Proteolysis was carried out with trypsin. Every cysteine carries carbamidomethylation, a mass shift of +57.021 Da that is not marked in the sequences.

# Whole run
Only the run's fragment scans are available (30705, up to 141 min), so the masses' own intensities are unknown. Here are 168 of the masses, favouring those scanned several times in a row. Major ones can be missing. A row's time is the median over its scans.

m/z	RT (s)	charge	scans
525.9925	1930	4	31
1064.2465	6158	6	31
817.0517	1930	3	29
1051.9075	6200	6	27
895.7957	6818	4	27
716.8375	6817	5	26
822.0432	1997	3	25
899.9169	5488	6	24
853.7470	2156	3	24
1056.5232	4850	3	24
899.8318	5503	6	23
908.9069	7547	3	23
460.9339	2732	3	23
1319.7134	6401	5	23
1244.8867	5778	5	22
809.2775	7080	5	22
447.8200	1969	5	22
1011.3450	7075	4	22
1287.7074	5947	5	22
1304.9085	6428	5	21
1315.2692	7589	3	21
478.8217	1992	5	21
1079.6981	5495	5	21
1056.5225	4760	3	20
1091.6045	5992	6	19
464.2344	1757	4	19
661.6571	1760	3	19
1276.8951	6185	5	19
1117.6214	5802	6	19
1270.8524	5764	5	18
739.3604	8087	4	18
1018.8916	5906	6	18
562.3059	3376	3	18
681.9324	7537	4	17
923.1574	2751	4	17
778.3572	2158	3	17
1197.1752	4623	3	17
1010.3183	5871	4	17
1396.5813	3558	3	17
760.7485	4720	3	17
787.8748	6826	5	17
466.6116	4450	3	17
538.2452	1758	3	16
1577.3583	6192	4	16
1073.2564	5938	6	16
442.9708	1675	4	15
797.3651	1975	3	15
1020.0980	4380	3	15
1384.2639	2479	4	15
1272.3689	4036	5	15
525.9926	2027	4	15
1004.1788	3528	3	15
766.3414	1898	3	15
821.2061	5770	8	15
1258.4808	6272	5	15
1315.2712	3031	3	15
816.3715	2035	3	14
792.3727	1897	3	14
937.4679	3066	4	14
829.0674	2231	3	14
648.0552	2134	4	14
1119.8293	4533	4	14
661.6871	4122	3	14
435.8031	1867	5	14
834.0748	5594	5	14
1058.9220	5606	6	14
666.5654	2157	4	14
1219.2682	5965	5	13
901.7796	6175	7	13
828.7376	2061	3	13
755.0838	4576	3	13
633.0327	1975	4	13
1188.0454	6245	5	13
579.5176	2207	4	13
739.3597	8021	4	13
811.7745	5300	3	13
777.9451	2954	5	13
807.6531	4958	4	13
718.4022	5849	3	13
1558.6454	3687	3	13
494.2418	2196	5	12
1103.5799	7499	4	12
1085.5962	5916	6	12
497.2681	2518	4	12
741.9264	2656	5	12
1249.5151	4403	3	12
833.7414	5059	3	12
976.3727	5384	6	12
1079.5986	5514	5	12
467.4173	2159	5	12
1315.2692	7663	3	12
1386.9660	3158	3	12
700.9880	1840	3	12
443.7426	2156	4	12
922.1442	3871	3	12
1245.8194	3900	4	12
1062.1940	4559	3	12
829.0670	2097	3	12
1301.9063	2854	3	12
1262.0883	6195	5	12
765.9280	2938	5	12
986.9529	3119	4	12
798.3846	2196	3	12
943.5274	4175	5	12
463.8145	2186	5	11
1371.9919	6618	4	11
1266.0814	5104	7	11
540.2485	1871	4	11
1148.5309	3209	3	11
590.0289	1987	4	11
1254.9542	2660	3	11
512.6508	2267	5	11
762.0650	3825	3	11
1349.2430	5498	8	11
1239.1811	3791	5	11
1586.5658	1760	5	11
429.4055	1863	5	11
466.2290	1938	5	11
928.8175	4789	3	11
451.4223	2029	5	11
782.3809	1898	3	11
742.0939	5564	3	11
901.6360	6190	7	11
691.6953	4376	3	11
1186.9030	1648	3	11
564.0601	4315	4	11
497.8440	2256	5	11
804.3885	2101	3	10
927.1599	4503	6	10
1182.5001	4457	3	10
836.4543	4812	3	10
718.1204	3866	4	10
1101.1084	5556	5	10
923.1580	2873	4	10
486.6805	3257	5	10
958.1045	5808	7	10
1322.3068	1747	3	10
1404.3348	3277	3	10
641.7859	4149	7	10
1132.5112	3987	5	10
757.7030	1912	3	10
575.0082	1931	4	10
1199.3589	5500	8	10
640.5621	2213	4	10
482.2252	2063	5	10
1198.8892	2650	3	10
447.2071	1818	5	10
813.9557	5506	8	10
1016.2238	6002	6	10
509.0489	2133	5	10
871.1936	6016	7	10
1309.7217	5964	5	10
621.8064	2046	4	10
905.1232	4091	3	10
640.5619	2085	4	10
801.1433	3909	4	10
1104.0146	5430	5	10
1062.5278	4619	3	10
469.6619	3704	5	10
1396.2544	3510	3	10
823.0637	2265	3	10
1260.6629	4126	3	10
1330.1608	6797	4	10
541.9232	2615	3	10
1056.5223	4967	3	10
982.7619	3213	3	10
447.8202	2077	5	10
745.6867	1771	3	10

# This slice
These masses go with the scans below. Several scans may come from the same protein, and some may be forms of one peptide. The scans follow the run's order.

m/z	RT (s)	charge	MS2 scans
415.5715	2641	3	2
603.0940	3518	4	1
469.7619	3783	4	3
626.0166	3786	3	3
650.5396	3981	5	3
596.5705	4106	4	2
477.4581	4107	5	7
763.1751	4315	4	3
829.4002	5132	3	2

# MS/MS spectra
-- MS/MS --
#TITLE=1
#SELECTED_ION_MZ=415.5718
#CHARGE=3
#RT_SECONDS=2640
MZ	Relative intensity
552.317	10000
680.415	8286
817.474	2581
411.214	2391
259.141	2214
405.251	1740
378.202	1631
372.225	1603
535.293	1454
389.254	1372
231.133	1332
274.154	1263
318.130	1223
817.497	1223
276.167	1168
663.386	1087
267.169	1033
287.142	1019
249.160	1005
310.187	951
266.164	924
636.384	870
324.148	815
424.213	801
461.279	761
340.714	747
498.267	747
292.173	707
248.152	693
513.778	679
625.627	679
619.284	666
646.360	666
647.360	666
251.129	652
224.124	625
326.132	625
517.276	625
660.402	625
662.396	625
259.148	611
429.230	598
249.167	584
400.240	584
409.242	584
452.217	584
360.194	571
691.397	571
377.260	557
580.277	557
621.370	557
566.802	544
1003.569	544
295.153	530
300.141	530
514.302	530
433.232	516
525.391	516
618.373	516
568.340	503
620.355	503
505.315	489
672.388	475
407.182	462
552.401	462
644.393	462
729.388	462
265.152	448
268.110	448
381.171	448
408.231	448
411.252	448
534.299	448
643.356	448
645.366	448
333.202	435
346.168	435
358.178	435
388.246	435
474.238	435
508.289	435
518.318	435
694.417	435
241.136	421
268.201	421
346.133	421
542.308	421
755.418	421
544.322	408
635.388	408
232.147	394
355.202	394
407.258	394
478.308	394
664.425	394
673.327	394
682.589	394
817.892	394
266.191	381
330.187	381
Possible peptides:
1) LAGWHKYLTR - secure, 99%
Fragment ions: y2-NH3 at 259.14, y2 at 276.17, y5++ at 340.71, y3-NH3 at 372.23, int GWH at 381.17, y3 at 389.25, y6-H2O++ at 400.24, int KYL at 405.25, y6++ at 409.24, int HKY at 429.23, y4-H2O at 534.30, y4-NH3 at 535.29, y4 at 552.32, y5-H2O at 662.40, y5-NH3 at 663.39, y5 at 680.42, y6 at 817.47, y7 at 1003.57

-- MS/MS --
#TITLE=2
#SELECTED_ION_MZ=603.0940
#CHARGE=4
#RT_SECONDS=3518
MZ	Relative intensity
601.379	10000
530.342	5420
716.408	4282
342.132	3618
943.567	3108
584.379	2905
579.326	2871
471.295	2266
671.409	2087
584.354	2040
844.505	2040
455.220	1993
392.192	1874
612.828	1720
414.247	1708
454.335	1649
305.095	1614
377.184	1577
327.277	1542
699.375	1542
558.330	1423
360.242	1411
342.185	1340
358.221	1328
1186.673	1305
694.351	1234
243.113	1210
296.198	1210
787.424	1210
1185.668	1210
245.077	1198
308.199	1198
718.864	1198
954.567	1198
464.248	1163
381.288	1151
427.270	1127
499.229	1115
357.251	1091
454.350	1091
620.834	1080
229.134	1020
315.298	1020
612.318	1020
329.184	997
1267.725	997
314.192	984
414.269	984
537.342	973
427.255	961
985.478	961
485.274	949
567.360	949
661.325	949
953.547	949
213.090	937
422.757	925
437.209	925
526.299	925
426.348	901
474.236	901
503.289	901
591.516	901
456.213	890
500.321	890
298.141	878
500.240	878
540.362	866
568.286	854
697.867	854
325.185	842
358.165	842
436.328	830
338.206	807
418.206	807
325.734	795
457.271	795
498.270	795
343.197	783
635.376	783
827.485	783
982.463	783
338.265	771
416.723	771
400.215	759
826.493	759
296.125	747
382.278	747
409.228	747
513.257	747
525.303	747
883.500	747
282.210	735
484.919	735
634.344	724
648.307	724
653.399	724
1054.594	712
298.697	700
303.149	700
Possible peptides:
1) KALTGLSPDEIVNQVKDAGLKGR - secure, 99%
Fragment ions: b3-NH3 at 296.20, int PDE at 342.13, int VKD at 343.20, int DEI at 358.17, y3 at 360.24, y8-NH3++ at 414.25, b4 at 414.27, y8++ at 422.76, b5 at 471.30, y5 at 530.34, b6-NH3 at 567.36, y6-NH3 at 584.35, b6 at 584.38, y6 at 601.38, b7-H2O at 653.40, b7 at 671.41, y7-NH3 at 699.38, y7 at 716.41, y8-H2O at 826.49, y8-NH3 at 827.49, y8 at 844.51, b9 at 883.50, y9 at 943.57, y10-NH3 at 1054.59, y11 at 1185.67, y11 13C at 1186.67, y12-NH3 at 1267.73

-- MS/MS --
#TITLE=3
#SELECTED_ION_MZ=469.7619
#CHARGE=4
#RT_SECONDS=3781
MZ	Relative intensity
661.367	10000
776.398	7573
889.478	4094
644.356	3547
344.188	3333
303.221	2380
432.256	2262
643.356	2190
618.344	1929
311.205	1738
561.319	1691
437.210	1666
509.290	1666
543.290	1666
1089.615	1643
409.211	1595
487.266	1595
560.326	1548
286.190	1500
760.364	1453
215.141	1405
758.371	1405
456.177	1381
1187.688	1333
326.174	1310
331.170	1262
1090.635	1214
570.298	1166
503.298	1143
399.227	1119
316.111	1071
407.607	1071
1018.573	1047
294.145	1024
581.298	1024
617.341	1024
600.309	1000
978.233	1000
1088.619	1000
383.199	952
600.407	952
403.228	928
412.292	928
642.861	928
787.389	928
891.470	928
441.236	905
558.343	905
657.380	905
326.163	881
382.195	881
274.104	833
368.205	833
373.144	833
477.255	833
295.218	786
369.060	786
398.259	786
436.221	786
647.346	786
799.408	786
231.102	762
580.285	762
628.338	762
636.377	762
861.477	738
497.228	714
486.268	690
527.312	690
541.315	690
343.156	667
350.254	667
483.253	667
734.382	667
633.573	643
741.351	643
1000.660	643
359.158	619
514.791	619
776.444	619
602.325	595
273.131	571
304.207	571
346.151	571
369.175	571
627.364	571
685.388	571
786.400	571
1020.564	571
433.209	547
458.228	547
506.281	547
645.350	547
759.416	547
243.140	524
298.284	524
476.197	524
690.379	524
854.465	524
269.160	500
Possible peptides:
1) MTLTEIVAKIDTGAEKR - secure, 99%
Fragment ions: int DTG at 274.10, y2-NH3 at 286.19, y2 at 303.22, int LTE-H2O at 326.17, int LTE at 344.19, int TGAE at 359.16, y3 at 432.26, y4-NH3 at 486.27, y4 at 503.30, y9++ at 509.29, y5-NH3 at 543.29, y5 at 560.33, y6-H2O at 643.36, y6 at 661.37, y7-H2O at 758.37, y7 at 776.40, y8 at 889.48, y10 at 1088.62, y11 at 1187.69

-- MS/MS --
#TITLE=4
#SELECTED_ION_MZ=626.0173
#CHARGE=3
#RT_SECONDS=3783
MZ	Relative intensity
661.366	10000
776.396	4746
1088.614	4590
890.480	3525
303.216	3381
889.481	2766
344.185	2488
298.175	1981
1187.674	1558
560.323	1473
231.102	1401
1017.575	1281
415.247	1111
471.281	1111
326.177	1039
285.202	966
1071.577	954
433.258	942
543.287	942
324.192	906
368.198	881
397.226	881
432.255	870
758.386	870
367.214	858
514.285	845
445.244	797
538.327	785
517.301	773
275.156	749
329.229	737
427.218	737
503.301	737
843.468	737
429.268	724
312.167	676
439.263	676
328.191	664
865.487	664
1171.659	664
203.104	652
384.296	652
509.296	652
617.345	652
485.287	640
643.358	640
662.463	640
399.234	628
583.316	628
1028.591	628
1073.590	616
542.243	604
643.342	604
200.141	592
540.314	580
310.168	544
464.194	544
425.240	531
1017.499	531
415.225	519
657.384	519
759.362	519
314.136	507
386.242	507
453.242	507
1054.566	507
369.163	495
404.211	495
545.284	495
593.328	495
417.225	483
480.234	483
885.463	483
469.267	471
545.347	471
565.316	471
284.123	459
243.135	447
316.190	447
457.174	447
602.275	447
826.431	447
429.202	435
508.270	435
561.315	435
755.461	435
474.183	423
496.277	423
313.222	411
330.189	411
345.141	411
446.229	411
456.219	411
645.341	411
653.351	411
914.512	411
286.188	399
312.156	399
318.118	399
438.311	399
Same neutral mass as scan 3, at another charge and at about the same time. Shared peaks include scan 3's y4, y5, y6, y7, y8, y9++, y10 and y11.
Possible peptides:
1) MTLTEIVAKIDTGAEKR - secure, 99%
Fragment ions: int AK at 200.14, int EI at 243.14, y2-NH3 at 286.19, y2 at 303.22, int TLT at 316.19, int LTE at 344.19, int DTGA at 345.14, y3 at 432.26, y8++ at 445.24, y4-H2O at 485.29, y4 at 503.30, y9++ at 509.30, y5-NH3 at 543.29, y5 at 560.32, y6-H2O at 643.36, y6 at 661.37, y7-H2O at 758.39, y7-NH3 at 759.36, y7 at 776.40, y8 at 889.48, y9 at 1017.58, y10-NH3 at 1071.58, y10 at 1088.61, y11 at 1187.67

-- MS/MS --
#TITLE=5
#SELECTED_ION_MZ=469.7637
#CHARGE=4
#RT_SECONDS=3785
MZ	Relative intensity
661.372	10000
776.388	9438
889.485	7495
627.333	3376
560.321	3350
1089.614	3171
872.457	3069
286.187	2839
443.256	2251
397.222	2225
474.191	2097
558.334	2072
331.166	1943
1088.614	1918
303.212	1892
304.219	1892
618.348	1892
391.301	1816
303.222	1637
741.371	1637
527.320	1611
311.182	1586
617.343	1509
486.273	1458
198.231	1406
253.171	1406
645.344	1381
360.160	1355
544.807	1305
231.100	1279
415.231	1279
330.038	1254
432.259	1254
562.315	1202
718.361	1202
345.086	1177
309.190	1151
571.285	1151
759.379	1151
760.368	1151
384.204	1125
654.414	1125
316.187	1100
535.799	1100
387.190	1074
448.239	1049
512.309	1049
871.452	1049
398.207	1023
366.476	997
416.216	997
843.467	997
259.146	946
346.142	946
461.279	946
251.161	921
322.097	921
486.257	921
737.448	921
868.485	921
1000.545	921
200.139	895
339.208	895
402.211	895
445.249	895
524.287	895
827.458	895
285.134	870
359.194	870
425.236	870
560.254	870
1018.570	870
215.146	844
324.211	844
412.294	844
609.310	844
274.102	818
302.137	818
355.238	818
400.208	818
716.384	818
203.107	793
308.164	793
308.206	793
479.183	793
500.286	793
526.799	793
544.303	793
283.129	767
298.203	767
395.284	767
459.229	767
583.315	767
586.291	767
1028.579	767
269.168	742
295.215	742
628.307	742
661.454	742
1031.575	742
The same neutral mass as scan 4, in a different charge state and at about the same time. Recurring here: that scan's y2, y3, y5, y6, y7, y8, y8++ and y10.
Possible peptides:
1) MTLTEIVAKIDTGAEKR - probable, 90%
Fragment ions: y2-NH3 at 286.19, y2 at 303.21, int TLT at 316.19, int IDTG at 387.19, int IVAK at 412.29, y3-NH3 at 415.23, y3 at 432.26, int TEIV at 443.26, y8++ at 445.25, y4-NH3 at 486.27, y9-H2O++ at 500.29, y10-H2O++ at 535.80, y10++ at 544.81, y5 at 560.32, y6 at 661.37, y7-NH3 at 759.38, y7 at 776.39, y8-H2O at 871.45, y8-NH3 at 872.46, y8 at 889.49, y9-NH3 at 1000.55, y10 at 1088.61

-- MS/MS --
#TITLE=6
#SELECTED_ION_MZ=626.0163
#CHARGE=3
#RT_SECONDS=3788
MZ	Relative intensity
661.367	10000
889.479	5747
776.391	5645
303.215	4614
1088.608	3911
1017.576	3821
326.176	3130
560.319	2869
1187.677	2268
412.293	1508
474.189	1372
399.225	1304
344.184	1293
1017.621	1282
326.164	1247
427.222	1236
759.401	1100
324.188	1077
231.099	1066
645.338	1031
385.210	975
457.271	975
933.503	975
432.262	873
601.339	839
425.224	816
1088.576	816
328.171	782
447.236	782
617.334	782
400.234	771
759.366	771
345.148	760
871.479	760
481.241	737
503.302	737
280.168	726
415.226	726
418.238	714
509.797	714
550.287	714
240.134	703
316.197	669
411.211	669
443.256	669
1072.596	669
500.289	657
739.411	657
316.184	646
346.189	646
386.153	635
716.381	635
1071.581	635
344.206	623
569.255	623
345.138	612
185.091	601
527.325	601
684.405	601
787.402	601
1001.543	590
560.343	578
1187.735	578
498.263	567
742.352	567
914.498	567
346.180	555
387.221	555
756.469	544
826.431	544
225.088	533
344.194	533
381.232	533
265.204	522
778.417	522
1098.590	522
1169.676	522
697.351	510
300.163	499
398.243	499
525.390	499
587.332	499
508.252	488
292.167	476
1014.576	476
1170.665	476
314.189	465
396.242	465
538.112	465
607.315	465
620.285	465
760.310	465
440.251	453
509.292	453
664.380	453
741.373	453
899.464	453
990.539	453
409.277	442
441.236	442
The same neutral mass as scan 5, at another charge and at about the same time. The peaks in common include scan 5's y2, y3, y5, y6, y7, y8 and y10.
Possible peptides:
1) MTLTEIVAKIDTGAEKR - secure, 99%
Fragment ions: int TE at 231.10, y2 at 303.22, int LTE-H2O at 326.18, b3-H2O at 328.17, int LTE at 344.18, b3 at 346.18, int IVAK at 412.29, y3-NH3 at 415.23, y3 at 432.26, int TEIV at 443.26, b4 at 447.24, int LTEI at 457.27, y9-H2O++ at 500.29, y4 at 503.30, y9++ at 509.29, y5 at 560.32, y6 at 661.37, y7-NH3 at 759.37, y7 at 776.39, b15-H2O++ at 778.42, b15++ at 787.40, y8-H2O at 871.48, y8 at 889.48, y9 at 1017.58, y10-NH3 at 1071.58, y10 at 1088.61, y11-H2O at 1169.68, y11-NH3 at 1170.67, y11 at 1187.68

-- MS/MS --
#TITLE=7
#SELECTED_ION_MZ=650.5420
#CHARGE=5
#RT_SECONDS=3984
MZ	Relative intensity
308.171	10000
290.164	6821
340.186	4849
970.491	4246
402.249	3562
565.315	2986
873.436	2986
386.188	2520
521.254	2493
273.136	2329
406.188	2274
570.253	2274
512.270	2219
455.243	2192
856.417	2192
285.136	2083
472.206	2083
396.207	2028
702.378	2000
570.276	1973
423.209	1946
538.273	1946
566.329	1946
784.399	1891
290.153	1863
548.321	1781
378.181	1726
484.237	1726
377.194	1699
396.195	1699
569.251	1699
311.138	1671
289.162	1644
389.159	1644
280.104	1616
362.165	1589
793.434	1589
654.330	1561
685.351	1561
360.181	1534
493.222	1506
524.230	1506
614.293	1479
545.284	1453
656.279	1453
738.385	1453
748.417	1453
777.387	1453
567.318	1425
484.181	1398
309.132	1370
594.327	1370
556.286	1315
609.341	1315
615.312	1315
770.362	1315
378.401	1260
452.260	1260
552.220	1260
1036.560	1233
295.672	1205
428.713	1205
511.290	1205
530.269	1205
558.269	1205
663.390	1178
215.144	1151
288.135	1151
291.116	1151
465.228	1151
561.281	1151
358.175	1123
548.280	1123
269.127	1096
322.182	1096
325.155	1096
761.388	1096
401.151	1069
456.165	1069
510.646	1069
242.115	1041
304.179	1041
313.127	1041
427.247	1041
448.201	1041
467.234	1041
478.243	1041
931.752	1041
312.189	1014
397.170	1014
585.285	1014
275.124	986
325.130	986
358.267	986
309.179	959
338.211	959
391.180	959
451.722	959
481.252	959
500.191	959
Possible peptides:
1) GLHFTLDYPELLTHSGPSILSPGNHYINR - probable, 90%
Fragment ions: int SGP at 242.12, int PGN at 269.13, y2 at 289.16, b3-H2O at 290.16, b3 at 308.17, int GNH at 309.13, int PEL at 340.19, y3 at 402.25, int PGNH at 406.19, a4 at 427.25, y7-NH3++ at 428.71, b4 at 455.24, b8-H2O++ at 465.23, b5-H2O at 538.27, y4-NH3 at 548.28, b5 at 556.29, y4 at 565.32, int PGNHY at 569.25, y5-NH3 at 685.35, y5 at 702.38, b7 at 784.40, y7-NH3 at 856.42, y7 at 873.44, y8 at 970.49

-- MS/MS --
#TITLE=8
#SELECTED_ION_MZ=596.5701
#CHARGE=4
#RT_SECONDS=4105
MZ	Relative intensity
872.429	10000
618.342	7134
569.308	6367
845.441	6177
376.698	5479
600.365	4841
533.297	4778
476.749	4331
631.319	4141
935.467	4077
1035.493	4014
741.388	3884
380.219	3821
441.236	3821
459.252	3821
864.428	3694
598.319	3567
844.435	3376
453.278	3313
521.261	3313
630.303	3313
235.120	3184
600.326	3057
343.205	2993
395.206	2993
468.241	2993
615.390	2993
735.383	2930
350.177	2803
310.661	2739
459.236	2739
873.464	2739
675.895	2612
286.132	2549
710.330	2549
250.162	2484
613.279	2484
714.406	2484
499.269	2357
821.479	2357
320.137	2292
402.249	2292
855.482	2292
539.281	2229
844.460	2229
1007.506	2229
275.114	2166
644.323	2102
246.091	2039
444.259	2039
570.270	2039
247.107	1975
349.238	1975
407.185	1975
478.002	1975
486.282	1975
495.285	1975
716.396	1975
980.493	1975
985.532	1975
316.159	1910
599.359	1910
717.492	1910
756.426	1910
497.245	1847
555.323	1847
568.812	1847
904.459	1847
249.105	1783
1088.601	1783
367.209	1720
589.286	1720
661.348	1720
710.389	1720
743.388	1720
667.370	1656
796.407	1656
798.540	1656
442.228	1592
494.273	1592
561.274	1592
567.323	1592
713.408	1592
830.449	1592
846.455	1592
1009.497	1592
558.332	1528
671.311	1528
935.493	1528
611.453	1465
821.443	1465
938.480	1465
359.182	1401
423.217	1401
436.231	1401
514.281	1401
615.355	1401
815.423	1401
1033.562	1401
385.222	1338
Possible peptides:
1) MNIRDLEYLVALAEHRHFR - secure, 99%
Fragment ions: b2 at 246.09, b3 at 359.18, int IRD at 385.22, y6++ at 441.24, y3-NH3 at 442.23, y3 at 459.25, y7-NH3++ at 468.24, y7++ at 476.75, int NIRD at 499.27, y8++ at 533.30, y9++ at 568.81, y4-NH3 at 598.32, b5-NH3 at 613.28, y4 at 615.36, y10++ at 618.34, b5 at 630.30, y17+++ at 713.41, b12++ at 716.40, y5-NH3 at 735.38, b6 at 743.39, y12++ at 756.43, a7 at 844.44, y6-NH3 at 864.43, b7 at 872.43, y7-NH3 at 935.47, a8 at 1007.51, b8 at 1035.49

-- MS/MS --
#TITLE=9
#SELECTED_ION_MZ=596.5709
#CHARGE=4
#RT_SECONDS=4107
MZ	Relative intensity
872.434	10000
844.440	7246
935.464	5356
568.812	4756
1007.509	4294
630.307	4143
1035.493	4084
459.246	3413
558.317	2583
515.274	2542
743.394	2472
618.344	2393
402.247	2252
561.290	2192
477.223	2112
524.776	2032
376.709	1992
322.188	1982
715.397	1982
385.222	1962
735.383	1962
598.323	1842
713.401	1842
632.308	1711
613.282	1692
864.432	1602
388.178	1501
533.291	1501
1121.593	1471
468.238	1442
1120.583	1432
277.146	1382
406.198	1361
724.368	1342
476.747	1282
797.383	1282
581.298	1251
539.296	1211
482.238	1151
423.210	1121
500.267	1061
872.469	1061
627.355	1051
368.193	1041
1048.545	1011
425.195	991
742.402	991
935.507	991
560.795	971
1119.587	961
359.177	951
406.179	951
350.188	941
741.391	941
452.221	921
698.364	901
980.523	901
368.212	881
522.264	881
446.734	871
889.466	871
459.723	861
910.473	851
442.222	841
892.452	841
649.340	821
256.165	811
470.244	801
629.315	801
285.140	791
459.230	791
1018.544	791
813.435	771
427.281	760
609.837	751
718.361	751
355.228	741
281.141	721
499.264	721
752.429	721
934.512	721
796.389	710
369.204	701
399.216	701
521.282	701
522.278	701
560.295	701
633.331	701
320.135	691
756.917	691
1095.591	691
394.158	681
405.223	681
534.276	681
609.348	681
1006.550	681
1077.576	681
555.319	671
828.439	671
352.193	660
The same precursor as scan 8 and at about the same time. Recurring here: scan 8's b7, b8, y3, y7++, y8++, y9++, y10++ and y17+++.
Possible peptides:
1) MNIRDLEYLVALAEHRHFR - secure, 99%
Fragment ions: int ALA at 256.17, y2 at 322.19, b3 at 359.18, y5-NH3++ at 368.19, y5++ at 376.71, int IRD at 385.22, int LEY at 406.20, int EHR at 423.21, y3-NH3 at 442.22, y3 at 459.25, y7-NH3++ at 468.24, y7++ at 476.75, int NIRD at 499.26, b4 at 515.27, y8-NH3++ at 524.78, y8++ at 533.29, y9-NH3++ at 560.30, y9-NH3++ 13C at 560.80, y9++ at 568.81, y4-NH3 at 598.32, y10-H2O++ at 609.35, y10-NH3++ at 609.84, b5-NH3 at 613.28, y10++ at 618.34, b5 at 630.31, y17+++ at 713.40, a6 at 715.40, y5-NH3 at 735.38, b6 at 743.39, a7 at 844.44, y6-NH3 at 864.43, b7 at 872.43, y7-NH3 at 935.46, a8 at 1007.51, b8 at 1035.49, y8-NH3 at 1048.55, y9-NH3 at 1119.59

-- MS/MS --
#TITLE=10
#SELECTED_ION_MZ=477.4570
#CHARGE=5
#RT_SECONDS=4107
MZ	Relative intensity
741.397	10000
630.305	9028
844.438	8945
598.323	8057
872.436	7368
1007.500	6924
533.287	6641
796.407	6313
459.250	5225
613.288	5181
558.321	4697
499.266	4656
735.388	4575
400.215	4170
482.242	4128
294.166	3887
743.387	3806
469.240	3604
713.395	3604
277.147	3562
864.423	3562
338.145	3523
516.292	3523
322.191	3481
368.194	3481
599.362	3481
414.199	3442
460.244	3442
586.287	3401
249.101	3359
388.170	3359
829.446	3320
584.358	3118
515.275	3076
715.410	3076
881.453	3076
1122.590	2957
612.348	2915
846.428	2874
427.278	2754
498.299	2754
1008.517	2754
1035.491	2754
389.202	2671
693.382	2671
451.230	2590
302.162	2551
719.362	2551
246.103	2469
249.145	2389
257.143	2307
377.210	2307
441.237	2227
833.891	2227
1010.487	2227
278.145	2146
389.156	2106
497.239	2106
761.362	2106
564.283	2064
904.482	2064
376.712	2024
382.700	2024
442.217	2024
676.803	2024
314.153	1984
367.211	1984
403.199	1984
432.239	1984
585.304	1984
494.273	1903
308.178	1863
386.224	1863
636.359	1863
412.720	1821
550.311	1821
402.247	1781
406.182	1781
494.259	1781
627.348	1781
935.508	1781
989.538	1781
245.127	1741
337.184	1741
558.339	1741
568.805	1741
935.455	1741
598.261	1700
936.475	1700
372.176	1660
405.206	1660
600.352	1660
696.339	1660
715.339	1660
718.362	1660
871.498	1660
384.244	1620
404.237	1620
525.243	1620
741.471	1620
The same neutral mass as scan 8, in a different charge state and at about the same time. Recurring here: scan 8's b5, b6, b7, b8, y3, y8++, y9++ and y17+++.
Possible peptides:
1) MNIRDLEYLVALAEHRHFR - secure, 99%
Fragment ions: y4++ at 308.18, y2 at 322.19, int AEH at 338.15, y5-NH3++ at 368.19, y5++ at 376.71, y3-H2O at 441.24, y3-NH3 at 442.22, int LAEH at 451.23, y3 at 459.25, int NIRD at 499.27, b4 at 515.28, y8++ at 533.29, y9++ at 568.81, y4-NH3 at 598.32, b5-NH3 at 613.29, b5 at 630.31, y17+++ at 713.40, y5-NH3 at 735.39, b6 at 743.39, a7 at 844.44, y6-NH3 at 864.42, b7 at 872.44, y6 at 881.45, y7-NH3 at 935.46, a8 at 1007.50, b8 at 1035.49

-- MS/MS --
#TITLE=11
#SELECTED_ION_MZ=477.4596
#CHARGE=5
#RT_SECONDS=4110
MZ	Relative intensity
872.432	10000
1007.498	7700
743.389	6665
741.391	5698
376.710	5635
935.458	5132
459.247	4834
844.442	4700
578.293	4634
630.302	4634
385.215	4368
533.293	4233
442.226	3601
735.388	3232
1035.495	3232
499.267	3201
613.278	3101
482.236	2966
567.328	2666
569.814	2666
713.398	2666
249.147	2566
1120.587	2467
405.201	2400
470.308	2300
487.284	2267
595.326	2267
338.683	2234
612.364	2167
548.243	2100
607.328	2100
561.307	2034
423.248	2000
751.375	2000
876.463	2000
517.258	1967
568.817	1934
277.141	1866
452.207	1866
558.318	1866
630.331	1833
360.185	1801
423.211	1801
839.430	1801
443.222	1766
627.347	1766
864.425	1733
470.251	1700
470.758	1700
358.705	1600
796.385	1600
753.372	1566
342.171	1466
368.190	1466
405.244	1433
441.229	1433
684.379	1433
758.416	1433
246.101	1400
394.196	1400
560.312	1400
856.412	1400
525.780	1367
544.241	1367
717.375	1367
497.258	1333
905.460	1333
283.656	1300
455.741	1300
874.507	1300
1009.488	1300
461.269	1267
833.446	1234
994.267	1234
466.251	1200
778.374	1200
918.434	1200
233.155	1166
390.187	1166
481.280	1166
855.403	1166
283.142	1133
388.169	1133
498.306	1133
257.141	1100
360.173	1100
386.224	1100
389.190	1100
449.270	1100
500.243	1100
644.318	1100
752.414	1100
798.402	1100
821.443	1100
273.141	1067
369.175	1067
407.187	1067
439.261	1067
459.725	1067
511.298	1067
The same neutral mass as scan 9, in a different charge state and at about the same time. The peaks in common include scan 9's b6, b7, b8, y3, y5++, y8++, y9++ and y17+++.
Possible peptides:
1) MNIRDLEYLVALAEHRHFR - secure, 99%
Fragment ions: y5-NH3++ at 368.19, y5++ at 376.71, int EHR-H2O at 405.20, int EHR at 423.21, y6++ at 441.23, y3-NH3 at 442.23, y3 at 459.25, b4-H2O at 497.26, int IRDL at 498.31, int NIRD at 499.27, y8++ at 533.29, y9++ at 568.82, int HRHF at 578.29, b5-NH3 at 613.28, b5 at 630.30, y17+++ at 713.40, y5-NH3 at 735.39, b6 at 743.39, y5 at 752.41, a7 at 844.44, b7-NH3 at 855.40, y6-NH3 at 864.43, b7 at 872.43, y7-NH3 at 935.46, a8 at 1007.50, b8 at 1035.50

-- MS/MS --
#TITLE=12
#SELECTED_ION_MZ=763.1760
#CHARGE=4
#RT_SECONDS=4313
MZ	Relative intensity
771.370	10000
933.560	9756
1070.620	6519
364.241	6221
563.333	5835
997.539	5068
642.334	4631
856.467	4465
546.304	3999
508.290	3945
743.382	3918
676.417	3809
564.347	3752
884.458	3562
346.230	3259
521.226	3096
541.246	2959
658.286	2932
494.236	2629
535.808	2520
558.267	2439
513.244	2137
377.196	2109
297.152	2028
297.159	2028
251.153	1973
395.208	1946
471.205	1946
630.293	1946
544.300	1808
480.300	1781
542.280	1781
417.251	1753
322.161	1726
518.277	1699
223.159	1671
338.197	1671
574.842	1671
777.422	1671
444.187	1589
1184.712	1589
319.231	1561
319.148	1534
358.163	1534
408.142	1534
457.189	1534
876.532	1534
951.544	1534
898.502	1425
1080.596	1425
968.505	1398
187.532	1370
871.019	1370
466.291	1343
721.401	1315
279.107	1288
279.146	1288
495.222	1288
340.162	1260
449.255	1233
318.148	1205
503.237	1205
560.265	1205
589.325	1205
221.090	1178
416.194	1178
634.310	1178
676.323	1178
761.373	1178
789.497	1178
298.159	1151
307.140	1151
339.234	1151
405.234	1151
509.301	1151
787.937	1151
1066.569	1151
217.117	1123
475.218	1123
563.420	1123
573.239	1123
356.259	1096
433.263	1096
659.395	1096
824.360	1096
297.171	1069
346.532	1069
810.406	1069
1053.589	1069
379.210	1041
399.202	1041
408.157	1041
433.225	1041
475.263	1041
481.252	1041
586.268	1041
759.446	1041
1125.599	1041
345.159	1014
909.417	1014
Possible peptides:
1) HLICDEILQLAPAGAFNLHGSLLPKYR selected as M+3 - favoured, 80%
2) another sequence or form - outside chance, 20%
Fragment ions: a2 at 223.16, b2 at 251.15, int APAG at 297.16, b3-H2O at 346.23, int DEI at 358.16, b3 at 364.24, int LHGS at 395.21, y3-NH3 at 449.26, y9++ at 535.81, y4-NH3 at 546.30, int PAGAFN at 558.27, y4 at 563.33, y5-NH3 at 659.40, y5 at 676.42, y6 at 789.50, y7 at 876.53, y8 at 933.56, y9-NH3 at 1053.59, y9 at 1070.62

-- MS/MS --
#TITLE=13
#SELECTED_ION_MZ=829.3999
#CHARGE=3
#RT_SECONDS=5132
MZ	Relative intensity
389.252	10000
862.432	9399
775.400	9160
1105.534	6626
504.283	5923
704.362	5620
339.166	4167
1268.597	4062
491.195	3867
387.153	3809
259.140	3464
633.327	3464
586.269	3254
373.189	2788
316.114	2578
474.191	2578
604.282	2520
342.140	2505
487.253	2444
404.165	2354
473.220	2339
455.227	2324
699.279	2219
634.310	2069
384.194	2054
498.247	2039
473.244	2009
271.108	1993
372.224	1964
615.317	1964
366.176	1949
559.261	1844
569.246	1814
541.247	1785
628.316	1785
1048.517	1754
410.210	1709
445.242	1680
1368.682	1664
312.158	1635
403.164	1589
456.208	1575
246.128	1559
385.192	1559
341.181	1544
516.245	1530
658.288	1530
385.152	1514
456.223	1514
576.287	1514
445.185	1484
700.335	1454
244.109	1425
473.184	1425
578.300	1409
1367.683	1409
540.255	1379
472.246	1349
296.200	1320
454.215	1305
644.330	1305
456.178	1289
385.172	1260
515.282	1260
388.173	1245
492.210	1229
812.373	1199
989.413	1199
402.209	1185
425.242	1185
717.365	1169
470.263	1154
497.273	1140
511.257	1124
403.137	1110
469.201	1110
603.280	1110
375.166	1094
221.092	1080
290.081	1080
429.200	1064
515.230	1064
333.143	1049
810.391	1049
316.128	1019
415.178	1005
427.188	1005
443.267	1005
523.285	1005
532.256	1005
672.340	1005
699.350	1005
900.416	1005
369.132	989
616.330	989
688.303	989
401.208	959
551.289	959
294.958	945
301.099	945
Possible peptides:
1) MASNSLLECLVYGWSAAEDITR - secure, 99%
Fragment ions: int YG at 221.09, int GW at 244.11, y2-NH3 at 259.14, int EC at 290.08, int AED at 316.11, y3-NH3 at 372.22, int AAED at 387.15, y3 at 389.25, int LEC at 403.16, b4 at 404.17, int AEDI at 429.20, b5-H2O at 473.18, y4-NH3 at 487.25, b5 at 491.20, y4 at 504.28, y9-NH3++ at 516.25, a6 at 576.29, b6-H2O at 586.27, b6 at 604.28, y5-H2O at 615.32, y5 at 633.33, b7-H2O at 699.35, b7-NH3 at 700.34, y6 at 704.36, b7 at 717.37, y7 at 775.40, y14-NH3++ at 812.37, y8 at 862.43, b9-NH3 at 989.41, y9 at 1048.52, y10 at 1105.53, y11 at 1268.60, y12 at 1367.68, y12 13C at 1368.68

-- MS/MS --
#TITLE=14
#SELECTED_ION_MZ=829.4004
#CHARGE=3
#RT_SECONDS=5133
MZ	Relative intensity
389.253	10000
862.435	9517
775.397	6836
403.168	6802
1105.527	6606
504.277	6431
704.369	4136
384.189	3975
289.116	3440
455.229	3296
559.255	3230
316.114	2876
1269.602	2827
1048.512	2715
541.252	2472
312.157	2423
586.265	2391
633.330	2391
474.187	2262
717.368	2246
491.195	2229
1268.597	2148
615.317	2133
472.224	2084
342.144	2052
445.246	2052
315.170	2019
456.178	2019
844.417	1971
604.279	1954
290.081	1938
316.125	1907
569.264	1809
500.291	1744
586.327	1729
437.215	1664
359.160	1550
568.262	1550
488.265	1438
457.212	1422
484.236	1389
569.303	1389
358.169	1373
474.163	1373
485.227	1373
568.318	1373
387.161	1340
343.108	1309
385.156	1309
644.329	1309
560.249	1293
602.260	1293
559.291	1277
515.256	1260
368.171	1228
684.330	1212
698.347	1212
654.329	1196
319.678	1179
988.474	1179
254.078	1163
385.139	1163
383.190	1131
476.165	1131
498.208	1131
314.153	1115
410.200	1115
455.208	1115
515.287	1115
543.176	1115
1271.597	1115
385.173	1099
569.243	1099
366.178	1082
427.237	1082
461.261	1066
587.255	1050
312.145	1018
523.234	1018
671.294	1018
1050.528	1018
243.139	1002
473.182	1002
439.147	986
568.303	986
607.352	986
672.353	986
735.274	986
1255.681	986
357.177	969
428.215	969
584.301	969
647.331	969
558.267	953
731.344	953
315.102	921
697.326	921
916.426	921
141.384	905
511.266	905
Same precursor as scan 13 and at about the same time. Shared peaks include scan 13's y4, y5, y6, y7, y8, y9, y10 and y11.
Possible peptides:
1) MASNSLLECLVYGWSAAEDITR - secure, 99%
Fragment ions: int SNS at 289.12, int NSL at 315.17, int AED at 316.11, int SAAE at 359.16, int LEC-H2O at 385.16, y3 at 389.25, int LEC at 403.17, b5-H2O at 473.18, b5-NH3 at 474.16, b5 at 491.20, y4 at 504.28, b6-H2O at 586.27, b6-NH3 at 587.26, b6 at 604.28, y5-H2O at 615.32, y5 at 633.33, y12++ at 684.33, y6 at 704.37, b7 at 717.37, y7 at 775.40, y8-H2O at 844.42, y8 at 862.44, y9 at 1048.51, y10 at 1105.53, y11 at 1268.60, y11 13C at 1269.60

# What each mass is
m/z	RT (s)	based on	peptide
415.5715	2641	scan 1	LAGWHKYLTR
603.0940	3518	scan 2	KALTGLSPDEIVNQVKDAGLKGR
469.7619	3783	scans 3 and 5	MTLTEIVAKIDTGAEKR
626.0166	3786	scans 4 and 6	MTLTEIVAKIDTGAEKR
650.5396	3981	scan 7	GLHFTLDYPELLTHSGPSILSPGNHYINR
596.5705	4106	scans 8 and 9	MNIRDLEYLVALAEHRHFR
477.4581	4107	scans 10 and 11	MNIRDLEYLVALAEHRHFR
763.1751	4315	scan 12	HLICDEILQLAPAGAFNLHGSLLPKYR selected as M+3 (uncertain)
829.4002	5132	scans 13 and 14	MASNSLLECLVYGWSAAEDITR